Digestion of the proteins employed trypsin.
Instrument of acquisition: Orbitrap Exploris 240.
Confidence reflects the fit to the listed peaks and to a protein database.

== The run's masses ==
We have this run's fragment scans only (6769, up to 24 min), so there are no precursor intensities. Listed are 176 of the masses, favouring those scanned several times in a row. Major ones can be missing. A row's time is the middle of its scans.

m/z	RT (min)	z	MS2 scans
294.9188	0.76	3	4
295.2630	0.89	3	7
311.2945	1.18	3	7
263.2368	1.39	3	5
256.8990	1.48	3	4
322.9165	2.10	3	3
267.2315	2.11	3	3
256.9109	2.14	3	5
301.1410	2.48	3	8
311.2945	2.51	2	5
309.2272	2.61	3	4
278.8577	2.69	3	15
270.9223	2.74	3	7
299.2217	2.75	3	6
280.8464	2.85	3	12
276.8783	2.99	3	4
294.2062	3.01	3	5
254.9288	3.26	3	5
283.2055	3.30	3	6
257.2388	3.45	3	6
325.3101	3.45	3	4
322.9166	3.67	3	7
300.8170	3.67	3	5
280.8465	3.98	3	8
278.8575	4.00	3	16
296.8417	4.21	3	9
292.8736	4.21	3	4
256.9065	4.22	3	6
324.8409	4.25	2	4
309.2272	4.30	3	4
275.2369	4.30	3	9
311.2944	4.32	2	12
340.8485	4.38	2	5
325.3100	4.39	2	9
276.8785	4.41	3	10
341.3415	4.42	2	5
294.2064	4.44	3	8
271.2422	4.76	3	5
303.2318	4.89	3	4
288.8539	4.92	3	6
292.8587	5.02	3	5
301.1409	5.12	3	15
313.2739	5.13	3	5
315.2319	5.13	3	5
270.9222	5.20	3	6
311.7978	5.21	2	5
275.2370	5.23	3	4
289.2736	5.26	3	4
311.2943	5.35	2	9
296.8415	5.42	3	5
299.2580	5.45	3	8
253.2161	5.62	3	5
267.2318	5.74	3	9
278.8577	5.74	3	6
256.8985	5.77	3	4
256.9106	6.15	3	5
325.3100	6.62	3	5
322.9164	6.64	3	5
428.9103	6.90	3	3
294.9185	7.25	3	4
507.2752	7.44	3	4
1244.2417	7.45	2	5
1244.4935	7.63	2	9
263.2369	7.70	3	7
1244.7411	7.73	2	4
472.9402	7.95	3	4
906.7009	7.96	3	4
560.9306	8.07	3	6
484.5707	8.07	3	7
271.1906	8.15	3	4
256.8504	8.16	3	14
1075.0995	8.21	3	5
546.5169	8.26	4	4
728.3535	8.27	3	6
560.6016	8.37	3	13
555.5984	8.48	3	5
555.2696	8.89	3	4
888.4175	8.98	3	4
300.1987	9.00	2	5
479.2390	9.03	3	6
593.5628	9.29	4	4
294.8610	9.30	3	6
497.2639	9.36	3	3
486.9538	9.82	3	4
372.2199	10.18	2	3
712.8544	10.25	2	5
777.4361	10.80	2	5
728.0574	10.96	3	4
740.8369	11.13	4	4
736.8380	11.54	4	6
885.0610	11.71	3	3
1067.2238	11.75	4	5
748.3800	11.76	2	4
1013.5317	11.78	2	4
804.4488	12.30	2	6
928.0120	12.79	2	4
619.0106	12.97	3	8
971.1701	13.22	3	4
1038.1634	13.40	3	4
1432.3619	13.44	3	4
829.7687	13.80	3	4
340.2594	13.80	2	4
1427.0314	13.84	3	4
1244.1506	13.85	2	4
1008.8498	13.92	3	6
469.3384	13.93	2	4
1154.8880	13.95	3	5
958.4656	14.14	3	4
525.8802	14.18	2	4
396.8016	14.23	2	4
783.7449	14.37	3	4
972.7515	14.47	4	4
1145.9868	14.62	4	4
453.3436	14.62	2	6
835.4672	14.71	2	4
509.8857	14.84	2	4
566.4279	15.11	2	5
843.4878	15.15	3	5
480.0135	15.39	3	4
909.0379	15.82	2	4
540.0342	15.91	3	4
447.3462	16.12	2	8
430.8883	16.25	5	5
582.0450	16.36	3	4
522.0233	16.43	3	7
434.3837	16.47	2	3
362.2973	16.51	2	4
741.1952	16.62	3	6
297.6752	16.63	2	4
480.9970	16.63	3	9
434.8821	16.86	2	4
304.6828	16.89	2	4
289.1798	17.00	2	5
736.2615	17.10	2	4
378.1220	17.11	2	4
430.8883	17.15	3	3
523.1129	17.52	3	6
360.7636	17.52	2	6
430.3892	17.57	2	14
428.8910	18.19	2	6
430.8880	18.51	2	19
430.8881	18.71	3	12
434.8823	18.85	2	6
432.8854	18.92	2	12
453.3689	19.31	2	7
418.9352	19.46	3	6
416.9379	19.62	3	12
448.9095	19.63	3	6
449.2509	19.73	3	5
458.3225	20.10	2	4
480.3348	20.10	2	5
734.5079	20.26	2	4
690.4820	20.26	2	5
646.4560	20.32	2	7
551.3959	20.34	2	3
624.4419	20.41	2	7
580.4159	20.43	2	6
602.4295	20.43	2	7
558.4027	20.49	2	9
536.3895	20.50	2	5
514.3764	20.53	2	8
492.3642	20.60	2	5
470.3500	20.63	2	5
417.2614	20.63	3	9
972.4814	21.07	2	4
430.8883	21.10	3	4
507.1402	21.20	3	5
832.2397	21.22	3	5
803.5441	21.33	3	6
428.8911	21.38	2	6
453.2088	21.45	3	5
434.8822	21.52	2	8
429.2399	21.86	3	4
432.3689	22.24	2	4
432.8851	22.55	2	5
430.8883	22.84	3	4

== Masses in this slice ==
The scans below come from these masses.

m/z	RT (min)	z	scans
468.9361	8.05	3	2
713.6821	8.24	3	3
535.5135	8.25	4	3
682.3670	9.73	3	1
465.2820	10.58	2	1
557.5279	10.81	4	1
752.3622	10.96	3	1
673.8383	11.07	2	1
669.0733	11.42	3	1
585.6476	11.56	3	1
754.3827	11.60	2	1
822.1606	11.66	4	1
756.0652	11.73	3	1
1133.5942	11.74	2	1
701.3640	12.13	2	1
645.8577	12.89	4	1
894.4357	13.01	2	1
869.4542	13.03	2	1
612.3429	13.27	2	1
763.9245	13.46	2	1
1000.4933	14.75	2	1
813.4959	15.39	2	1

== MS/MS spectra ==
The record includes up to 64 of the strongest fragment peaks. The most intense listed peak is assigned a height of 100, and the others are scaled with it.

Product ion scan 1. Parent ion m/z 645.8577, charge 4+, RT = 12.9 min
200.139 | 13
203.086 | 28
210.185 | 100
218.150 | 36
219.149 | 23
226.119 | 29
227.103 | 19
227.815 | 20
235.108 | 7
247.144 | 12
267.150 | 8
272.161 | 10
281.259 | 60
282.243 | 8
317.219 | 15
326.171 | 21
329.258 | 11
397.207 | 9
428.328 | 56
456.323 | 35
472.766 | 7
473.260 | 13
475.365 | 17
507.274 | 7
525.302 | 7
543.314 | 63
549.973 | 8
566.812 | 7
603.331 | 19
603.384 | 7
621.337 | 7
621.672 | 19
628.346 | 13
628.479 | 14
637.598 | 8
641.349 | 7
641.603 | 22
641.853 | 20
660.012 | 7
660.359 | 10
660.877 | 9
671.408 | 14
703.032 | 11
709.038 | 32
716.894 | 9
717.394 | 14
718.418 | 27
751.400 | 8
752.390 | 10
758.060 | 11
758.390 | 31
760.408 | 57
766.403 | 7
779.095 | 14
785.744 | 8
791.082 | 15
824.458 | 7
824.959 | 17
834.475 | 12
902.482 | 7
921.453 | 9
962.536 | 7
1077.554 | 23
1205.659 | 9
Ranked matches:
#1 SGVLM[+15.9949]IVFASLAGIIYGLAYKYSK (confidence 40%)
#2 another sequence or form (confidence 60%)
Marked peaks:
226.119 b3-H2O
641.603 prec-NH3^4+
641.853 prec-NH3^4+ M+1
603.331 y10^2+
397.207 y3
1205.659 b12
641.349 prec-H2O^4+
525.302 y4

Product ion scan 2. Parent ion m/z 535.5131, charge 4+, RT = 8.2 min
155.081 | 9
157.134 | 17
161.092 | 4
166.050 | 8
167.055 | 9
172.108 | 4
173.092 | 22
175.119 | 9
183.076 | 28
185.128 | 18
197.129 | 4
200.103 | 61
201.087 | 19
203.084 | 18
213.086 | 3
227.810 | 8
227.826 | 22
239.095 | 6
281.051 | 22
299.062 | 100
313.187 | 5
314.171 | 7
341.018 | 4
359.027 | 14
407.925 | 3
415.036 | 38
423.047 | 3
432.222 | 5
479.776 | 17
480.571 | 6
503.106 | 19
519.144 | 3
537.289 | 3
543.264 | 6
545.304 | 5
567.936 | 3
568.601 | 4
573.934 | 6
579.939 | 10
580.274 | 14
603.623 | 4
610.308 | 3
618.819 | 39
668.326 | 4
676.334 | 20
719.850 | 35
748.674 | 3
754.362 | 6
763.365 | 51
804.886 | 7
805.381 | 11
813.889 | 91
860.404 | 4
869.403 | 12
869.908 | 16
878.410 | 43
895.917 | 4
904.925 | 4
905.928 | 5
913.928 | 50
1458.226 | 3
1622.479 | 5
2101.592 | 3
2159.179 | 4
Ranked matches:
#1 AQIAETSSDYDREKLQER (confidence 99%)
Marked peaks:
813.889 y13^2+
200.103 b2
763.365 y12^2+
913.928 y15^2+
878.410 y14^2+
618.819 y9^2+
719.850 y11^2+
183.076 b2-NH3
173.092 int. AE-CO
676.334 y10^2+
201.087 int. AE
185.128 int. IA
479.776 y7^2+
157.134 int. IA-CO
869.908 y14-H2O^2+ M+1
869.403 y14-H2O^2+
805.381 y13-NH3^2+
175.119 y1
314.171 int. IAE
804.886 y13-H2O^2+
754.362 y12-H2O^2+
545.304 y4
313.187 b3
432.222 y3
172.108 a2
904.925 y15-H2O^2+
537.289 y8^2+
610.308 y9-NH3^2+

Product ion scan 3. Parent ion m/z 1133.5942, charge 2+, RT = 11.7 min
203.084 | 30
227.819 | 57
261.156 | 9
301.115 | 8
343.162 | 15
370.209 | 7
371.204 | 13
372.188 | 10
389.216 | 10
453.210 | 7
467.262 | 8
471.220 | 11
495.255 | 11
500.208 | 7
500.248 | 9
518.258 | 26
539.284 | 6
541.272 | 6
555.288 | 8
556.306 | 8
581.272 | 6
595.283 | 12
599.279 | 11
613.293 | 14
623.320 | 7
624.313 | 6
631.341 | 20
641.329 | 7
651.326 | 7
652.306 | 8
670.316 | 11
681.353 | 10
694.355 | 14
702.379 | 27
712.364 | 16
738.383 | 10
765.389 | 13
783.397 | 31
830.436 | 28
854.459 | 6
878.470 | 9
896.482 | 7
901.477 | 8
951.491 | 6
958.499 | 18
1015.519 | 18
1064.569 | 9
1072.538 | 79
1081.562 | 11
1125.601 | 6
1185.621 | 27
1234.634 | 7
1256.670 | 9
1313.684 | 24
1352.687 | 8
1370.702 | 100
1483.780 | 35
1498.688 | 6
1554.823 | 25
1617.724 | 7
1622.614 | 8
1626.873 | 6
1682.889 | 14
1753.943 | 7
Ranked matches:
#1 GILGGDAGAAIGGAIGGGAGAAIEQNK (confidence 99%)
Marked peaks:
1370.702 y16
1072.538 y12
1483.780 y17
783.397 b10
830.436 y8
1185.621 y13
702.379 y6
518.258 y4
1554.823 y18
1313.684 y15
631.341 y5
1015.519 y11
958.499 y10
712.364 b9
343.162 int. LGGD
1682.889 y20
694.355 b9-H2O
765.389 b10-H2O
371.204 y3-H2O
495.255 b6-H2O
1081.562 b14
372.188 y3-NH3
389.216 y3
878.470 b11-H2O
500.248 y4-H2O
1256.670 y14
261.156 y2
901.477 y9
1352.687 y16-H2O
301.115 int. GGDA
896.482 b11
623.320 b8-H2O
641.329 b8
1753.943 y21

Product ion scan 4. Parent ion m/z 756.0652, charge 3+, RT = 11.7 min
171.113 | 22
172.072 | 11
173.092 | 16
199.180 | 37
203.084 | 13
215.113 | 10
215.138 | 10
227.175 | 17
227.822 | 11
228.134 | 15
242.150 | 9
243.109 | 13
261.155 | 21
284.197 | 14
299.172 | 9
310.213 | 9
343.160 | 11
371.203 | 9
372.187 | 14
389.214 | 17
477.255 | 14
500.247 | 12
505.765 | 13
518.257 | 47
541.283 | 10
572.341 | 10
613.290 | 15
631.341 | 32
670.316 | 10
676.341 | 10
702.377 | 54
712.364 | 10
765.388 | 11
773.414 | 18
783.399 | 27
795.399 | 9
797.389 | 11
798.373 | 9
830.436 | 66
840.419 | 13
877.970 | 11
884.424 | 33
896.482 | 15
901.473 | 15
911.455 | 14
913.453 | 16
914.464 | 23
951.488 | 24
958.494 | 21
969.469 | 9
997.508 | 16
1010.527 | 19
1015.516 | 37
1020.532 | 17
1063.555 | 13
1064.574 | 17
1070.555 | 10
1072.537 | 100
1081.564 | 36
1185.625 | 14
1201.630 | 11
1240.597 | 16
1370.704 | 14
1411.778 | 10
The same neutral mass as scan 3, at another charge and at about the same time. Shared peaks include scan 3's y6, y8, y9, y10, y11, y12, y13 and y16.
Ranked matches:
#1 GILGGDAGAAIGGAIGGGAGAAIEQNK (confidence 99%)
Marked peaks:
1072.537 y12
830.436 y8
702.377 y6
518.257 y4
1015.516 y11
199.180 int. IL-CO
1081.564 b14
631.341 y5
783.399 b10
171.113 b2
261.155 y2
958.494 y10
1010.527 b13
773.414 y7
227.175 int. IL
389.214 y3
997.508 y11-H2O
896.482 b11
228.134 int. LGG
901.473 y9
1185.625 y13
284.197 b3
1370.704 y16
372.187 y3-NH3
243.109 int. QN
1063.555 b14-H2O
500.247 y4-H2O
172.072 int. GGG
343.160 int. LGGD
765.388 b10-H2O
215.113 int. QN-CO
712.364 b9
242.150 int. AIG
371.203 y3-H2O
299.172 int. AIGG

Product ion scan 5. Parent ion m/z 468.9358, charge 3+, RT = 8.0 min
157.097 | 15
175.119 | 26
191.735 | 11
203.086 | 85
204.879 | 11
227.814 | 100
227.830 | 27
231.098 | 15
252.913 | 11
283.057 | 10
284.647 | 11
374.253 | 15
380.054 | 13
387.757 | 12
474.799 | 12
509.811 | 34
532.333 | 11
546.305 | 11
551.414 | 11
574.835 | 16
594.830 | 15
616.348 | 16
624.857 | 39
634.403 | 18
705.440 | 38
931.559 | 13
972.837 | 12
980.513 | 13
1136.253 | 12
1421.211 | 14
Ranked matches:
#1 GVTEANKAFLAKR (confidence 99%)
Marked peaks:
624.857 y11^2+
705.440 y6
509.811 y9^2+
175.119 y1
634.403 y5
616.348 y11-NH3^2+
157.097 b2
374.253 y3

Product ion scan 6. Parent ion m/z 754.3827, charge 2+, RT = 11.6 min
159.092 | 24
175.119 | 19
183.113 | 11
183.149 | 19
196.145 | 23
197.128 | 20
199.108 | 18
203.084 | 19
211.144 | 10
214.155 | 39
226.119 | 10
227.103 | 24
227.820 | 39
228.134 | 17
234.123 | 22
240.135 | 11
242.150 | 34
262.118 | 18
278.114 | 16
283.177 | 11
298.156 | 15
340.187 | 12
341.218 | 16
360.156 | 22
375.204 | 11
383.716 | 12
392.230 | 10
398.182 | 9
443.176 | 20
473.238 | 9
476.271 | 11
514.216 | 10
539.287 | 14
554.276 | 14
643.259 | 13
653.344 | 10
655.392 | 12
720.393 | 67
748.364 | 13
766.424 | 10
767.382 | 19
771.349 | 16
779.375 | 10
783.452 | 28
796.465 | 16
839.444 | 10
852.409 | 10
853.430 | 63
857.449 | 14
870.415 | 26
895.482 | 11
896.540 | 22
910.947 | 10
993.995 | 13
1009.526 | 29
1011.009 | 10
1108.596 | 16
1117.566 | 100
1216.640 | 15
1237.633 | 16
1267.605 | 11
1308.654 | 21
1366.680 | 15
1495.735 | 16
Ranked matches:
#1 YNIPQISTGDMLR (confidence 90%)
Marked peaks:
1117.566 y10
175.119 y1
278.114 b2
779.375 y7

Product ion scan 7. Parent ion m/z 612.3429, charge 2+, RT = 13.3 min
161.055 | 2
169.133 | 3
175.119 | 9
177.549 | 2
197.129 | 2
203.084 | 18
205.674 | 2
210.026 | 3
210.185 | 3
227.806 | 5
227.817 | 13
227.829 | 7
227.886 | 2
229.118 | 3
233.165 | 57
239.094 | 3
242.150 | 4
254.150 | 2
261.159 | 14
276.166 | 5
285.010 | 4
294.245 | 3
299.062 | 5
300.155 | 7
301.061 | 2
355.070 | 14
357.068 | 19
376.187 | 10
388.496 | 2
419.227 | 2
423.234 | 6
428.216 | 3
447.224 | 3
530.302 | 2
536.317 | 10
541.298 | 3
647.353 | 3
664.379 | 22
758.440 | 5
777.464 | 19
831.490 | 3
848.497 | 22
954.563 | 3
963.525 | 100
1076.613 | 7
Ranked matches:
#1 FIDALQLFTR (confidence 99%)
Marked peaks:
963.525 y8
233.165 a2
848.497 y7
664.379 y5
777.464 y6
261.159 b2
376.187 b3
536.317 y4
175.119 y1
300.155 int. IDA
1076.613 y9
423.234 y3
276.166 y2
242.150 int. LQ
229.118 int. ID
647.353 y5-NH3
447.224 b4
428.216 int. DALQ
419.227 a4

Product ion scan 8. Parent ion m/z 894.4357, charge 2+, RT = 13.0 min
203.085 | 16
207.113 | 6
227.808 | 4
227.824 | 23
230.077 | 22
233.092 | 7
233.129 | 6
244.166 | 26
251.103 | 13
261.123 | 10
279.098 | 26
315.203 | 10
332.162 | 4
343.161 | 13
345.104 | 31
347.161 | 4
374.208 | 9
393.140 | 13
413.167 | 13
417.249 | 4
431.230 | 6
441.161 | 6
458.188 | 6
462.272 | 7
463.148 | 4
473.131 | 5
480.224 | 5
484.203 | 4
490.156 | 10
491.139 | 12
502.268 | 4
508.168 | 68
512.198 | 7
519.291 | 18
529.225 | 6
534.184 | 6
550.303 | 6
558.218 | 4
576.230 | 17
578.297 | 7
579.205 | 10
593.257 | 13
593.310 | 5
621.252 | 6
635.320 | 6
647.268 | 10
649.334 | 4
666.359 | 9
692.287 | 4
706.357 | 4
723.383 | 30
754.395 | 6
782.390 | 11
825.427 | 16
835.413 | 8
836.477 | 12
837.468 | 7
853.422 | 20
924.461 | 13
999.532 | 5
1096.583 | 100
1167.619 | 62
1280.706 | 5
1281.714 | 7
Ranked matches:
#1 YDNDIAPYLGFGFAPK (confidence 95%)
Marked peaks:
1096.583 y10
508.168 b4
1167.619 y11
345.104 int. DND
723.383 y7
244.166 y2
279.098 b2
230.077 int. DN
519.291 y5
593.257 a5
393.140 b3
251.103 a2
343.161 int. NDI
491.139 b4-NH3
490.156 b4-H2O
261.123 int. PY
315.203 y3
666.359 y6
374.208 int. PYL
1281.714 y12 M+1
462.272 y4
578.297 int. PYLGF
635.320 int. PYLGFG
458.188 int. DNDI
431.230 int. PYLG
233.129 int. PY-CO
621.252 b5
999.532 y9
1280.706 y12
649.334 y6-NH3
502.268 y5-NH3
332.162 int. APY
692.287 b6
706.357 y7-NH3

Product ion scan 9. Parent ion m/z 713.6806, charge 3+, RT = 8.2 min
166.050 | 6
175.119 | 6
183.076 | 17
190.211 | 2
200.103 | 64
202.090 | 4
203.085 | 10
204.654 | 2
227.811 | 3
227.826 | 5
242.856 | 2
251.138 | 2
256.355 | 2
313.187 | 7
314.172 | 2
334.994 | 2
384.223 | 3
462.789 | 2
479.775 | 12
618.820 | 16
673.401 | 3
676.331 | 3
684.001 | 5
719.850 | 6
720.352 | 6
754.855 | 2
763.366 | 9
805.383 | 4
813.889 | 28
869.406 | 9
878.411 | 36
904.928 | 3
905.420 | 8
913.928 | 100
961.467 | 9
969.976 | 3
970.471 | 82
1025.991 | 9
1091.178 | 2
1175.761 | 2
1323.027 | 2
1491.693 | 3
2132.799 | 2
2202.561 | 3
The same neutral mass as scan 2, at another charge and at about the same time. Recurring here: that scan's y7^2+, y9^2+, y10^2+, y11^2+, y12^2+, y13^2+, y14^2+ and y15^2+.
Ranked matches:
#1 AQIAETSSDYDREKLQER (confidence 99%)
Marked peaks:
913.928 y15^2+
970.471 y16^2+
200.103 b2
878.411 y14^2+
813.889 y13^2+
183.076 b2-NH3
618.820 y9^2+
479.775 y7^2+
763.366 y12^2+
869.406 y14-H2O^2+
1025.991 y17-NH3^2+
961.467 y16-H2O^2+
905.420 y15-NH3^2+
313.187 b3
720.352 y11^2+ M+1
719.850 y11^2+
175.119 y1
805.383 y13-NH3^2+
673.401 y5
676.331 y10^2+
904.928 y15-H2O^2+
384.223 b4
754.855 y12-NH3^2+
314.172 int. IAE

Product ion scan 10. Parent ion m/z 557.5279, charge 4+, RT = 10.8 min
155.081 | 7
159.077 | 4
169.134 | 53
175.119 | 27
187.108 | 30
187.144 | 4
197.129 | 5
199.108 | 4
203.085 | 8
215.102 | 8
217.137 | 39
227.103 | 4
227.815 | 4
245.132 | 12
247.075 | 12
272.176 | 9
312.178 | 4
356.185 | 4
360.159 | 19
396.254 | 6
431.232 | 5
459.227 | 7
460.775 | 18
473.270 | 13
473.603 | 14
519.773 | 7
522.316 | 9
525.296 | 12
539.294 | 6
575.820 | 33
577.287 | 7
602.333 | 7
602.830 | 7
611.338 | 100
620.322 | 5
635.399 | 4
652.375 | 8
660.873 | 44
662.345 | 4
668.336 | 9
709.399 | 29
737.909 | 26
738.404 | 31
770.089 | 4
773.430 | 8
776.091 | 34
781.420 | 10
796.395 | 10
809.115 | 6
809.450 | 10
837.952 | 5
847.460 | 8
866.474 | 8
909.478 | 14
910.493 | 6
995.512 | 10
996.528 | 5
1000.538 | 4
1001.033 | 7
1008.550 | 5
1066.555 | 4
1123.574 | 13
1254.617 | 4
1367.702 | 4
Ranked matches:
#1 WIPEYNTGIDVIDDQHRR (confidence 90%)
Marked peaks:
175.119 y1
272.176 a2
577.287 y9^2+
519.773 y8^2+
662.345 y11^2+
356.185 y5^2+
Likely interfering peptide: IMDVLGRPIDEAGPVATEERLPIHR (5+), giving b2 245.132, y2 312.178, b3 360.159, b4 459.227, y4 522.316, y5 635.399, b13 1367.702

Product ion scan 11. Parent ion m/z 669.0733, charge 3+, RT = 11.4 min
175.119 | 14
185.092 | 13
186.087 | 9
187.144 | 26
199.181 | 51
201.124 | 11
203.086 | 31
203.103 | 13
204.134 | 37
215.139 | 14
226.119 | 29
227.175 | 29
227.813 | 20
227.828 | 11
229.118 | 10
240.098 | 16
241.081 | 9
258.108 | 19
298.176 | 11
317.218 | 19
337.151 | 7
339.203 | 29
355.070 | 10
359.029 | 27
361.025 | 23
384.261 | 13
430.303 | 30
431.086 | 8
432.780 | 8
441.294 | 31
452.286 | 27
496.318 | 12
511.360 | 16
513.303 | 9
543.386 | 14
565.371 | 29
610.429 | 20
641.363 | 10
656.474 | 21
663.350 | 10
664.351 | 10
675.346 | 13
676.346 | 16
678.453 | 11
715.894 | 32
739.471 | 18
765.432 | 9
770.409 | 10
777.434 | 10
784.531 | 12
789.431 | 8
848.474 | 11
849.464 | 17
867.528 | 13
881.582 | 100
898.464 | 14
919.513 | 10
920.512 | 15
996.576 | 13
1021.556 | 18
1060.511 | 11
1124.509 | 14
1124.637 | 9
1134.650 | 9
Ranked matches:
#1 ILKGVVEQEQPQLILLGK (confidence 99%)
Marked peaks:
881.582 y8
199.181 a2
204.134 y2
441.294 y8^2+
430.303 y4
565.371 int. PQLIL
339.203 int. PQL
227.175 b2
452.286 int. PQLI
656.474 y6
610.429 b6
317.218 y3
739.471 b7
511.360 b5
543.386 y5
867.528 b8
384.261 int. KGVV
996.576 b9
784.531 y7
678.453 int. PQLILL
1124.637 b10
432.780 y8-NH3^2+

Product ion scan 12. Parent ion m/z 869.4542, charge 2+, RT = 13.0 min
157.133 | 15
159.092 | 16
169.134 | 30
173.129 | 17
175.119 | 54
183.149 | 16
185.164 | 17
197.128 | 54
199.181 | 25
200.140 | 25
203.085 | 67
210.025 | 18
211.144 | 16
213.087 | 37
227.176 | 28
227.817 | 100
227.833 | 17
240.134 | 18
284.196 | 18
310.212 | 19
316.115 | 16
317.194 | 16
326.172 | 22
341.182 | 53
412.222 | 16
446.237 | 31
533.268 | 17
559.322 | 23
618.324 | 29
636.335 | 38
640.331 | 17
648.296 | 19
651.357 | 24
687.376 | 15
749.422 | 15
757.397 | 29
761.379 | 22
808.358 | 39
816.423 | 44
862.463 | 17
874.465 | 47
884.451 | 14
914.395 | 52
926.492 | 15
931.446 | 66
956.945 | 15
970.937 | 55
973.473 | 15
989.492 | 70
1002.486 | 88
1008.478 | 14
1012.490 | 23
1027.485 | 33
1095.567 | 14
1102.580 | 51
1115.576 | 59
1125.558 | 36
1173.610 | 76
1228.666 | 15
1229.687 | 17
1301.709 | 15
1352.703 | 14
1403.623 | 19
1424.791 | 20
Ranked matches:
#1 [-17.0265]-QLPDKAIDLIDEAASR (confidence 99%)
Marked peaks:
1173.610 y11
989.492 y9
175.119 y1
197.128 a2
341.182 int. PDK
1102.580 y10
874.465 y8
636.335 b6
757.397 y14^2+
618.324 b6-H2O
651.357 y12^2+
326.172 int. LPD
761.379 y7
648.296 y6
640.331 int. PDKAID
533.268 y5
316.115 int. DEA
412.222 int. PDKA
1301.709 y12
749.422 b7

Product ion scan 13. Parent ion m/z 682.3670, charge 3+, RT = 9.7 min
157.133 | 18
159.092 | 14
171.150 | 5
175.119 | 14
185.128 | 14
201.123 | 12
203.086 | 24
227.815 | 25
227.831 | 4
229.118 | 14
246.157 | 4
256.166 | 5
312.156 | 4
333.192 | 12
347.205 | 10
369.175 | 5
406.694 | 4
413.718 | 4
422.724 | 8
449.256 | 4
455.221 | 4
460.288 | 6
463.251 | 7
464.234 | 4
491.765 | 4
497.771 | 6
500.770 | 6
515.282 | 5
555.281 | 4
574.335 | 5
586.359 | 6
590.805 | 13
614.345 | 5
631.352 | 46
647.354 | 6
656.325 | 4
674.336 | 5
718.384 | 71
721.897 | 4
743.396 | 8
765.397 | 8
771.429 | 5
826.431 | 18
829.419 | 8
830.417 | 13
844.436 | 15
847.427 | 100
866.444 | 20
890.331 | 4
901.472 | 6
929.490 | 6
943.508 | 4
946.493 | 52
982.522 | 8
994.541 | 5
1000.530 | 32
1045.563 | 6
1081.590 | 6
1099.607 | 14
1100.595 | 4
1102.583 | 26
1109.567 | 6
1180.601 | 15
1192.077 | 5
Ranked matches:
#1 AVKESVETVGVVESGNLTAR (confidence 99%)
Marked peaks:
847.427 y8
718.384 y7
946.493 y9
631.352 y6
1000.530 b10
1102.583 y11
826.431 b8-H2O
844.436 b8
1099.607 b11
175.119 y1
229.118 int. VE
201.123 int. TV
347.205 y3
982.522 b10-H2O
422.724 b8^2+
829.419 y8-H2O
743.396 b7
463.251 b9-H2O^2+
1081.590 b11-H2O
500.770 b10^2+
460.288 y4
1045.563 y10
929.490 y18-NH3^2+
586.359 a6
574.335 y5
614.345 b6
256.166 int. VGV
515.282 b5
246.157 y2
413.718 b8-H2O^2+
491.765 b10-H2O^2+
943.508 b9

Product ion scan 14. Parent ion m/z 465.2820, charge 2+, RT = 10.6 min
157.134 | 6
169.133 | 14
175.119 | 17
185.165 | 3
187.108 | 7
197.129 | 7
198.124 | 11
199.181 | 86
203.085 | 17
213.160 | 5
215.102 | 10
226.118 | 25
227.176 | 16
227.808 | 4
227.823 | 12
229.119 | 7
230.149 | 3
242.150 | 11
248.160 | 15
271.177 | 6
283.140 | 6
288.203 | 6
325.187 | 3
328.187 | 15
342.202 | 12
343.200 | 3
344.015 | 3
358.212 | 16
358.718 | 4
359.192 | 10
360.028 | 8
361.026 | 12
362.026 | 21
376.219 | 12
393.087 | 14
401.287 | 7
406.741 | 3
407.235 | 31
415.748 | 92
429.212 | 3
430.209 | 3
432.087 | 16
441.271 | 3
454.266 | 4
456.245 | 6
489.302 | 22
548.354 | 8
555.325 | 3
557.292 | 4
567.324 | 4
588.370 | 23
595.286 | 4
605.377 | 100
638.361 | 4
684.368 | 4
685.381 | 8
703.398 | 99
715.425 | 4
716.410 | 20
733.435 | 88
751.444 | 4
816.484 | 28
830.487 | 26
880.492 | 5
Ranked matches:
#1 VPQGFILR (confidence 99%)
Marked peaks:
605.377 y5
415.748 y7^2+
733.435 y6
199.181 int. IL-CO
407.235 y7-NH3^2+
830.487 y7
226.118 int. PQ
716.410 y6-NH3
175.119 y1
227.176 int. IL
169.133 a2
198.124 int. PQ-CO
548.354 y4
197.129 b2
401.287 y3
288.203 y2
283.140 int. PQG
271.177 y2-NH3
325.187 b3
430.209 int. PQGF

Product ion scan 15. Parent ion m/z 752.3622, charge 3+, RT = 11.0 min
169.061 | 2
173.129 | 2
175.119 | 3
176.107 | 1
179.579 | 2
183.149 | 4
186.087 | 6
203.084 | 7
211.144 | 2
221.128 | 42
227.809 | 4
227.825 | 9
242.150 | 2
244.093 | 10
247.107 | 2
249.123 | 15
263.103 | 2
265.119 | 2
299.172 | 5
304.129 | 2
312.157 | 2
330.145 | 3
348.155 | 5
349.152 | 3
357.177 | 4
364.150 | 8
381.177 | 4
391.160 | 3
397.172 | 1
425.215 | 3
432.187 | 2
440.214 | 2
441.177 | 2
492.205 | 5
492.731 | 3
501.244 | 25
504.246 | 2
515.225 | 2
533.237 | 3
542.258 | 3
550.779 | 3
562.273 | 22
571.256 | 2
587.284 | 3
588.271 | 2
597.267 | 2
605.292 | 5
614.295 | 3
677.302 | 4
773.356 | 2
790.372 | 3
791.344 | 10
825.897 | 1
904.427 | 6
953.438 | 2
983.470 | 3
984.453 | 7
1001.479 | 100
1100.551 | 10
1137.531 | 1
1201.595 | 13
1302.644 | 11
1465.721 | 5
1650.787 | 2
Ranked matches:
#1 TFDQLGQYTTVPLNDHSYR (confidence 99%)
Marked peaks:
1001.479 y8
221.128 a2
501.244 y8^2+
562.273 y4
249.123 b2
1201.595 y10
1302.644 y11
244.093 int. DQ
791.344 y6
1100.551 y9
364.150 b3
984.453 y8-NH3
904.427 y7
186.087 int. GQ
492.205 b4
605.292 b5
299.172 int. QLG
677.302 y5
183.149 int. PL-CO
357.177 int. DQL
175.119 y1
349.152 int. GQY
983.470 y8-H2O
425.215 y3
790.372 b7
587.284 b5-H2O
492.731 y8-NH3^2+
391.160 int. FDQ
550.779 y9^2+
330.145 y5-H2O^2+
263.103 int. FD
265.119 int. YT
440.214 int. PLND
504.246 int. FDQL
1650.787 y14
211.144 int. PL
953.438 b8
588.271 b5-NH3
242.150 int. QL
247.107 int. YT-H2O
1137.531 b10-H2O
825.897 y14^2+

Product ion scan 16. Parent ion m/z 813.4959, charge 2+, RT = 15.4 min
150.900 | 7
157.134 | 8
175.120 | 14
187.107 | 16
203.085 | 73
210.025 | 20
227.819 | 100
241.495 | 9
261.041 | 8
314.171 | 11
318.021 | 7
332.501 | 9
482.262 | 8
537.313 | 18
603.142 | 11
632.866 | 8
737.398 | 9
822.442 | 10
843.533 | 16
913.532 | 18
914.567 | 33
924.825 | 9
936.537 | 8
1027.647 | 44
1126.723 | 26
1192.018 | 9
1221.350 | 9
Ranked matches:
#1 SVAELVLAESILLLR (confidence 90%)
Marked peaks:
1027.647 y9
914.567 y8
1126.723 y10
843.533 y7
187.107 b2
175.120 y1
314.171 int. AEL
482.262 b5-H2O

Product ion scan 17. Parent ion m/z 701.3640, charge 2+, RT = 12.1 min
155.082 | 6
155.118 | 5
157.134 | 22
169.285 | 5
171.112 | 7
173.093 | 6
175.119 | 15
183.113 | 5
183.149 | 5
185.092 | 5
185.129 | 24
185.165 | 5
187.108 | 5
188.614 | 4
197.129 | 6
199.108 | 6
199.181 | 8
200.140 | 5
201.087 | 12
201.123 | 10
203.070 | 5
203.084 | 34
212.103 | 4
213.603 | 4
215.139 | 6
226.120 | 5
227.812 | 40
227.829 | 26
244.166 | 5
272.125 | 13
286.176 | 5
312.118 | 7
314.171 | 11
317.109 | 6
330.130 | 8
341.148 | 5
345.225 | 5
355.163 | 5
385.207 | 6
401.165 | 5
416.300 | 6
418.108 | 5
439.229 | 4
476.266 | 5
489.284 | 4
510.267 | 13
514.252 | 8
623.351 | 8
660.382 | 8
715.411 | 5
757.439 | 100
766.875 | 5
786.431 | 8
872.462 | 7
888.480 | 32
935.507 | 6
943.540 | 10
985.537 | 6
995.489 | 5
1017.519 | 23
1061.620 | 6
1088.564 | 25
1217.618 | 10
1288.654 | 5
Ranked matches:
#1 LAEAEMPALMGLR (confidence 99%)
Marked peaks:
757.439 y7
888.480 y8
1088.564 y10
185.129 b2
1017.519 y9
157.134 a2
175.119 y1
272.125 int. AEA
201.087 int. AE
314.171 b3
514.252 b5
330.130 int. EAE
660.382 y6
171.112 int. GL
312.118 int. EAE-H2O
173.093 int. AE-CO
385.207 b4
401.165 int. AEAE
286.176 a3
1288.654 y12
476.266 y4
345.225 y3

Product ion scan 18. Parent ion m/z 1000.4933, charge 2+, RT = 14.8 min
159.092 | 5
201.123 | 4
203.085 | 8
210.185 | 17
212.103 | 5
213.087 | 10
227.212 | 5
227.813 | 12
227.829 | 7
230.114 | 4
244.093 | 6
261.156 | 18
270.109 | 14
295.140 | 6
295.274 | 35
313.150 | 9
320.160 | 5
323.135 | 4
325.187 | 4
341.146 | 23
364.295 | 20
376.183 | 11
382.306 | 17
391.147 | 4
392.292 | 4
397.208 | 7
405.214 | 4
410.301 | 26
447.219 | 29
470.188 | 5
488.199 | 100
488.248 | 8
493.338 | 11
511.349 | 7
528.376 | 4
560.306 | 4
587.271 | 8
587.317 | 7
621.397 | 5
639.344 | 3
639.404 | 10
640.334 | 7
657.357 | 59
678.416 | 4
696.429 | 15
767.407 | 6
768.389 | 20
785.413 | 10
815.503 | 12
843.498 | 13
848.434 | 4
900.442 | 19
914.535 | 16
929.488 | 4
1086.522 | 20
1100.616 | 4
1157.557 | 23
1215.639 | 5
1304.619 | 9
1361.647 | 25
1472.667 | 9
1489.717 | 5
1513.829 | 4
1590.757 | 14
Ranked matches:
#1 YIQTVWGVGYVFVPDGAE (confidence 90%)
Marked peaks:
488.199 y5
587.271 y6
488.248 b4-H2O
587.317 b5-H2O
470.188 y5-H2O
159.092 imm W
929.488 b8-H2O
391.147 y4
848.434 b7
405.214 b3

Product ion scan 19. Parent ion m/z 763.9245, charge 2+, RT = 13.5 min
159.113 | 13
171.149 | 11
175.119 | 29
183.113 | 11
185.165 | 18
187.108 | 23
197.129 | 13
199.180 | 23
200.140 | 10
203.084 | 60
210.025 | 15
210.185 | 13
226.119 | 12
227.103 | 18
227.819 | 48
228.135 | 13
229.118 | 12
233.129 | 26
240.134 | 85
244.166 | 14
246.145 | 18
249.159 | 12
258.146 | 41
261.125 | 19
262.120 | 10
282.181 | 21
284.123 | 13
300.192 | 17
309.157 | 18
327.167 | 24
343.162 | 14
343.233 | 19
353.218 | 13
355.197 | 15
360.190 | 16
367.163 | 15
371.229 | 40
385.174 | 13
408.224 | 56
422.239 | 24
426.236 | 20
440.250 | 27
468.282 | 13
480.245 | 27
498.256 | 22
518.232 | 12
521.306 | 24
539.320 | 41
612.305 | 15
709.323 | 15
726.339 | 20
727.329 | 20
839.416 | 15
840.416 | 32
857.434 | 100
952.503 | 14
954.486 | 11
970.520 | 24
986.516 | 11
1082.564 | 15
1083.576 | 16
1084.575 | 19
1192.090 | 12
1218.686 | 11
Ranked matches:
#1 ASVISVLPEGTLNNL (confidence 90%)
Marked peaks:
857.434 y8
240.134 b3-H2O
258.146 b3
539.320 b6-H2O
371.229 b4
840.416 y8-NH3
440.250 b5-H2O
970.520 y9
498.256 int. PEGTL
282.181 int. SVI-H2O
343.233 a4
246.145 y2
300.192 int. SVI
360.190 y3
343.162 y3-NH3
952.503 y9-H2O
353.218 b4-H2O
284.123 int. PEG
228.135 y2-H2O
385.174 int. PEGT
229.118 y2-NH3

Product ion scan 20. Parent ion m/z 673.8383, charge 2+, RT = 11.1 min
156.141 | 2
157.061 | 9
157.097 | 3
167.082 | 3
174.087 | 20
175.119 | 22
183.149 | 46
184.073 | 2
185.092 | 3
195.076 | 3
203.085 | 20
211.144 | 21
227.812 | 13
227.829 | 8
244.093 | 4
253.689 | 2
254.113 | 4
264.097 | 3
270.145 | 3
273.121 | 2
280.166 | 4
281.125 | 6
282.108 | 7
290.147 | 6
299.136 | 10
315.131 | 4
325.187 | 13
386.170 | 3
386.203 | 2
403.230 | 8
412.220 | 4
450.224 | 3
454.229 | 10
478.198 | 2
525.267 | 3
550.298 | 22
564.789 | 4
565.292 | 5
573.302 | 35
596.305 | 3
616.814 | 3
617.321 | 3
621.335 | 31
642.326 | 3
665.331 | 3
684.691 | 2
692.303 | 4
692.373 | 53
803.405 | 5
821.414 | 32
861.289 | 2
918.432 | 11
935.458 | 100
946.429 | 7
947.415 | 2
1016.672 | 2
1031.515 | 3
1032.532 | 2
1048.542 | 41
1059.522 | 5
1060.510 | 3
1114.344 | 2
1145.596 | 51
Ranked matches:
#1 NSPLNEAAFLDR (confidence 99%)
Marked peaks:
935.458 y8
692.373 y6
1145.596 y10
183.149 int. PL-CO
1048.542 y9
573.302 y10^2+
821.414 y7
621.335 y5
550.298 y4
175.119 y1
211.144 int. PL
174.087 a2
325.187 int. PLN
918.432 y8-NH3
454.229 int. PLNE
299.136 b3
403.230 y3
282.108 b3-NH3
281.125 b3-H2O
290.147 y2
565.292 y10-NH3^2+ M+1
803.405 y7-H2O
244.093 int. NE
315.131 int. NEA
564.789 y10-NH3^2+
412.220 b4
185.092 int. SP
1031.515 y9-NH3
525.267 int. PLNEA
617.321 y11^2+ M+1
596.305 int. PLNEAA
157.097 int. SP-CO
386.170 int. NEAA
665.331 prec-NH3^2+
167.082 int. SP-H2O
616.814 y11^2+
273.121 y2-NH3
184.073 b2-H2O
386.203 y3-NH3

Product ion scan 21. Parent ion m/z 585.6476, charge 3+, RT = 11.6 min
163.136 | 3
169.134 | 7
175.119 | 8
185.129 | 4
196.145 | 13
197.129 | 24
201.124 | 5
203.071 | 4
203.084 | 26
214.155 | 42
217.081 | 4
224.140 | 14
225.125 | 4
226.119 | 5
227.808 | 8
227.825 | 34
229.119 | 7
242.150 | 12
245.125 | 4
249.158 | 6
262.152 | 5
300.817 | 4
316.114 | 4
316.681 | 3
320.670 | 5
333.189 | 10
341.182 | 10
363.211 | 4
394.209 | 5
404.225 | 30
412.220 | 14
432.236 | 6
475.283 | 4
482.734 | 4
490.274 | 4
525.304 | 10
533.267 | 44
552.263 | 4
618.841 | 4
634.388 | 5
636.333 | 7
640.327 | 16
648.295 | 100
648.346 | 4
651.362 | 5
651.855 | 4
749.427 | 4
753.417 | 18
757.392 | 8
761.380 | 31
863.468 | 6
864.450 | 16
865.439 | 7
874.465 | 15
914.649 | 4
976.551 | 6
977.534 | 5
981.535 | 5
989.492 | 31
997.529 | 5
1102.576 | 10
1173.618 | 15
Compared with scan 12, this peptide measures about 17.03 Da heavier. The peaks in common include that scan's y6, y7, y8, y9, y10, y11, y12^2+ and y14^2+.
Ranked matches:
#1 QLPDKAIDLIDEAASR (confidence 99%)
Marked peaks:
648.295 y6
533.267 y5
214.155 a2
761.380 y7
989.492 y9
404.225 y4
640.327 int. PDKAID
864.450 b8-NH3
1173.618 y11
874.465 y8
412.220 int. PDKA
224.140 b2-H2O
242.150 b2
525.304 int. PDKAI
333.189 y3
341.182 int. PDK
1102.576 y10
757.392 y14^2+
175.119 y1
229.119 int. ID
636.333 b6-NH3
432.236 b8-H2O^2+
863.468 b8-H2O
976.551 b9-H2O
977.534 b9-NH3
651.362 y12^2+
201.124 int. ID-CO
262.152 y2
749.427 b7-NH3
225.125 b2-NH3
316.114 int. DEA
185.129 int. AI
245.125 y2-NH3

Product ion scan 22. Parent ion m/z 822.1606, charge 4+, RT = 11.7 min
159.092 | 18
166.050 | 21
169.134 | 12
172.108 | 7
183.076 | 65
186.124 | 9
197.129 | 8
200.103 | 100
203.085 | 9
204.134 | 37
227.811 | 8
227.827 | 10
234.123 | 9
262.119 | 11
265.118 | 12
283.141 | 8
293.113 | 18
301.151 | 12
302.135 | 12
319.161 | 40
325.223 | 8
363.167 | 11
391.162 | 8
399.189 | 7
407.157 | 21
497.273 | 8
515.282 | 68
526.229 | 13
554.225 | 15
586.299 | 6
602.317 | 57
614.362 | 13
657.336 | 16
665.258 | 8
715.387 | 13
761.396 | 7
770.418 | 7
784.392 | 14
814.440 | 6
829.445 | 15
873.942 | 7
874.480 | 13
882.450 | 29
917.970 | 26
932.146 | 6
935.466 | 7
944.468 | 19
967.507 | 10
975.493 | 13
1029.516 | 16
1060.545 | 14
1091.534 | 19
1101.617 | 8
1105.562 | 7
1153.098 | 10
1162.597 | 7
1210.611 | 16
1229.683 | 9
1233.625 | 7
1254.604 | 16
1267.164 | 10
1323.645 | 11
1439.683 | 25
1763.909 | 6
Ranked matches:
#1 AQYENFIDGKWVAPVKGQYFDNISPVDGK (confidence 99%)
Marked peaks:
200.103 b2
515.282 y5
183.076 b2-NH3
602.317 y6
319.161 y3
204.134 y2
882.450 y16^2+
917.970 y17^2+
1439.683 y13
407.157 int. YEN
944.468 y9
1091.534 y10
159.092 imm W
293.113 int. YE
1254.604 y11
1029.516 y27^3+
1210.611 y22^2+
554.225 int. YENF
829.445 y8
1060.545 y19^2+
784.392 y14^2+
302.135 y3-NH3
301.151 y3-H2O
169.134 int. PV-CO
265.118 int. YE-CO
363.167 b3
262.119 int. NF
1153.098 y21^2+
967.507 y18^2+
1267.164 y23^2+
234.123 int. NF-CO
186.124 y2-H2O
325.223 int. PVK
391.162 int. ENF
497.273 y5-H2O
197.129 int. PV
873.942 y16-NH3^2+
399.189 int. SPVD
172.108 a2
1763.909 y16
932.146 y25^3+

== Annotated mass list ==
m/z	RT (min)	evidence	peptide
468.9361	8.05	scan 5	GVTEANKAFLAKR
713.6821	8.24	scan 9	AQIAETSSDYDREKLQER
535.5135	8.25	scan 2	AQIAETSSDYDREKLQER
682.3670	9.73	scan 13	AVKESVETVGVVESGNLTAR
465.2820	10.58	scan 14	VPQGFILR
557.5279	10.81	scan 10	WIPEYNTGIDVIDDQHRR
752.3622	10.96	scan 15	TFDQLGQYTTVPLNDHSYR
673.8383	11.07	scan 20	NSPLNEAAFLDR
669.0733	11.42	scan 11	ILKGVVEQEQPQLILLGK
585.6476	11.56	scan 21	QLPDKAIDLIDEAASR
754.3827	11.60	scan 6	YNIPQISTGDMLR
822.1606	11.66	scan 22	AQYENFIDGKWVAPVKGQYFDNISPVDGK
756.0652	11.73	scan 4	GILGGDAGAAIGGAIGGGAGAAIEQNK
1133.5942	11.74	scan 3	GILGGDAGAAIGGAIGGGAGAAIEQNK
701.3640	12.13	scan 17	LAEAEMPALMGLR
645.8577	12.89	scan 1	SGVLM[+15.9949]IVFASLAGIIYGLAYKYSK (only a guess)
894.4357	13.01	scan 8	YDNDIAPYLGFGFAPK
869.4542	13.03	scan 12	[-17.0265]-QLPDKAIDLIDEAASR
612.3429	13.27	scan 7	FIDALQLFTR
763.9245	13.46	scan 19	ASVISVLPEGTLNNL
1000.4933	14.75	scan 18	YIQTVWGVGYVFVPDGAE
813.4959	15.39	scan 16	SVAELVLAESILLLR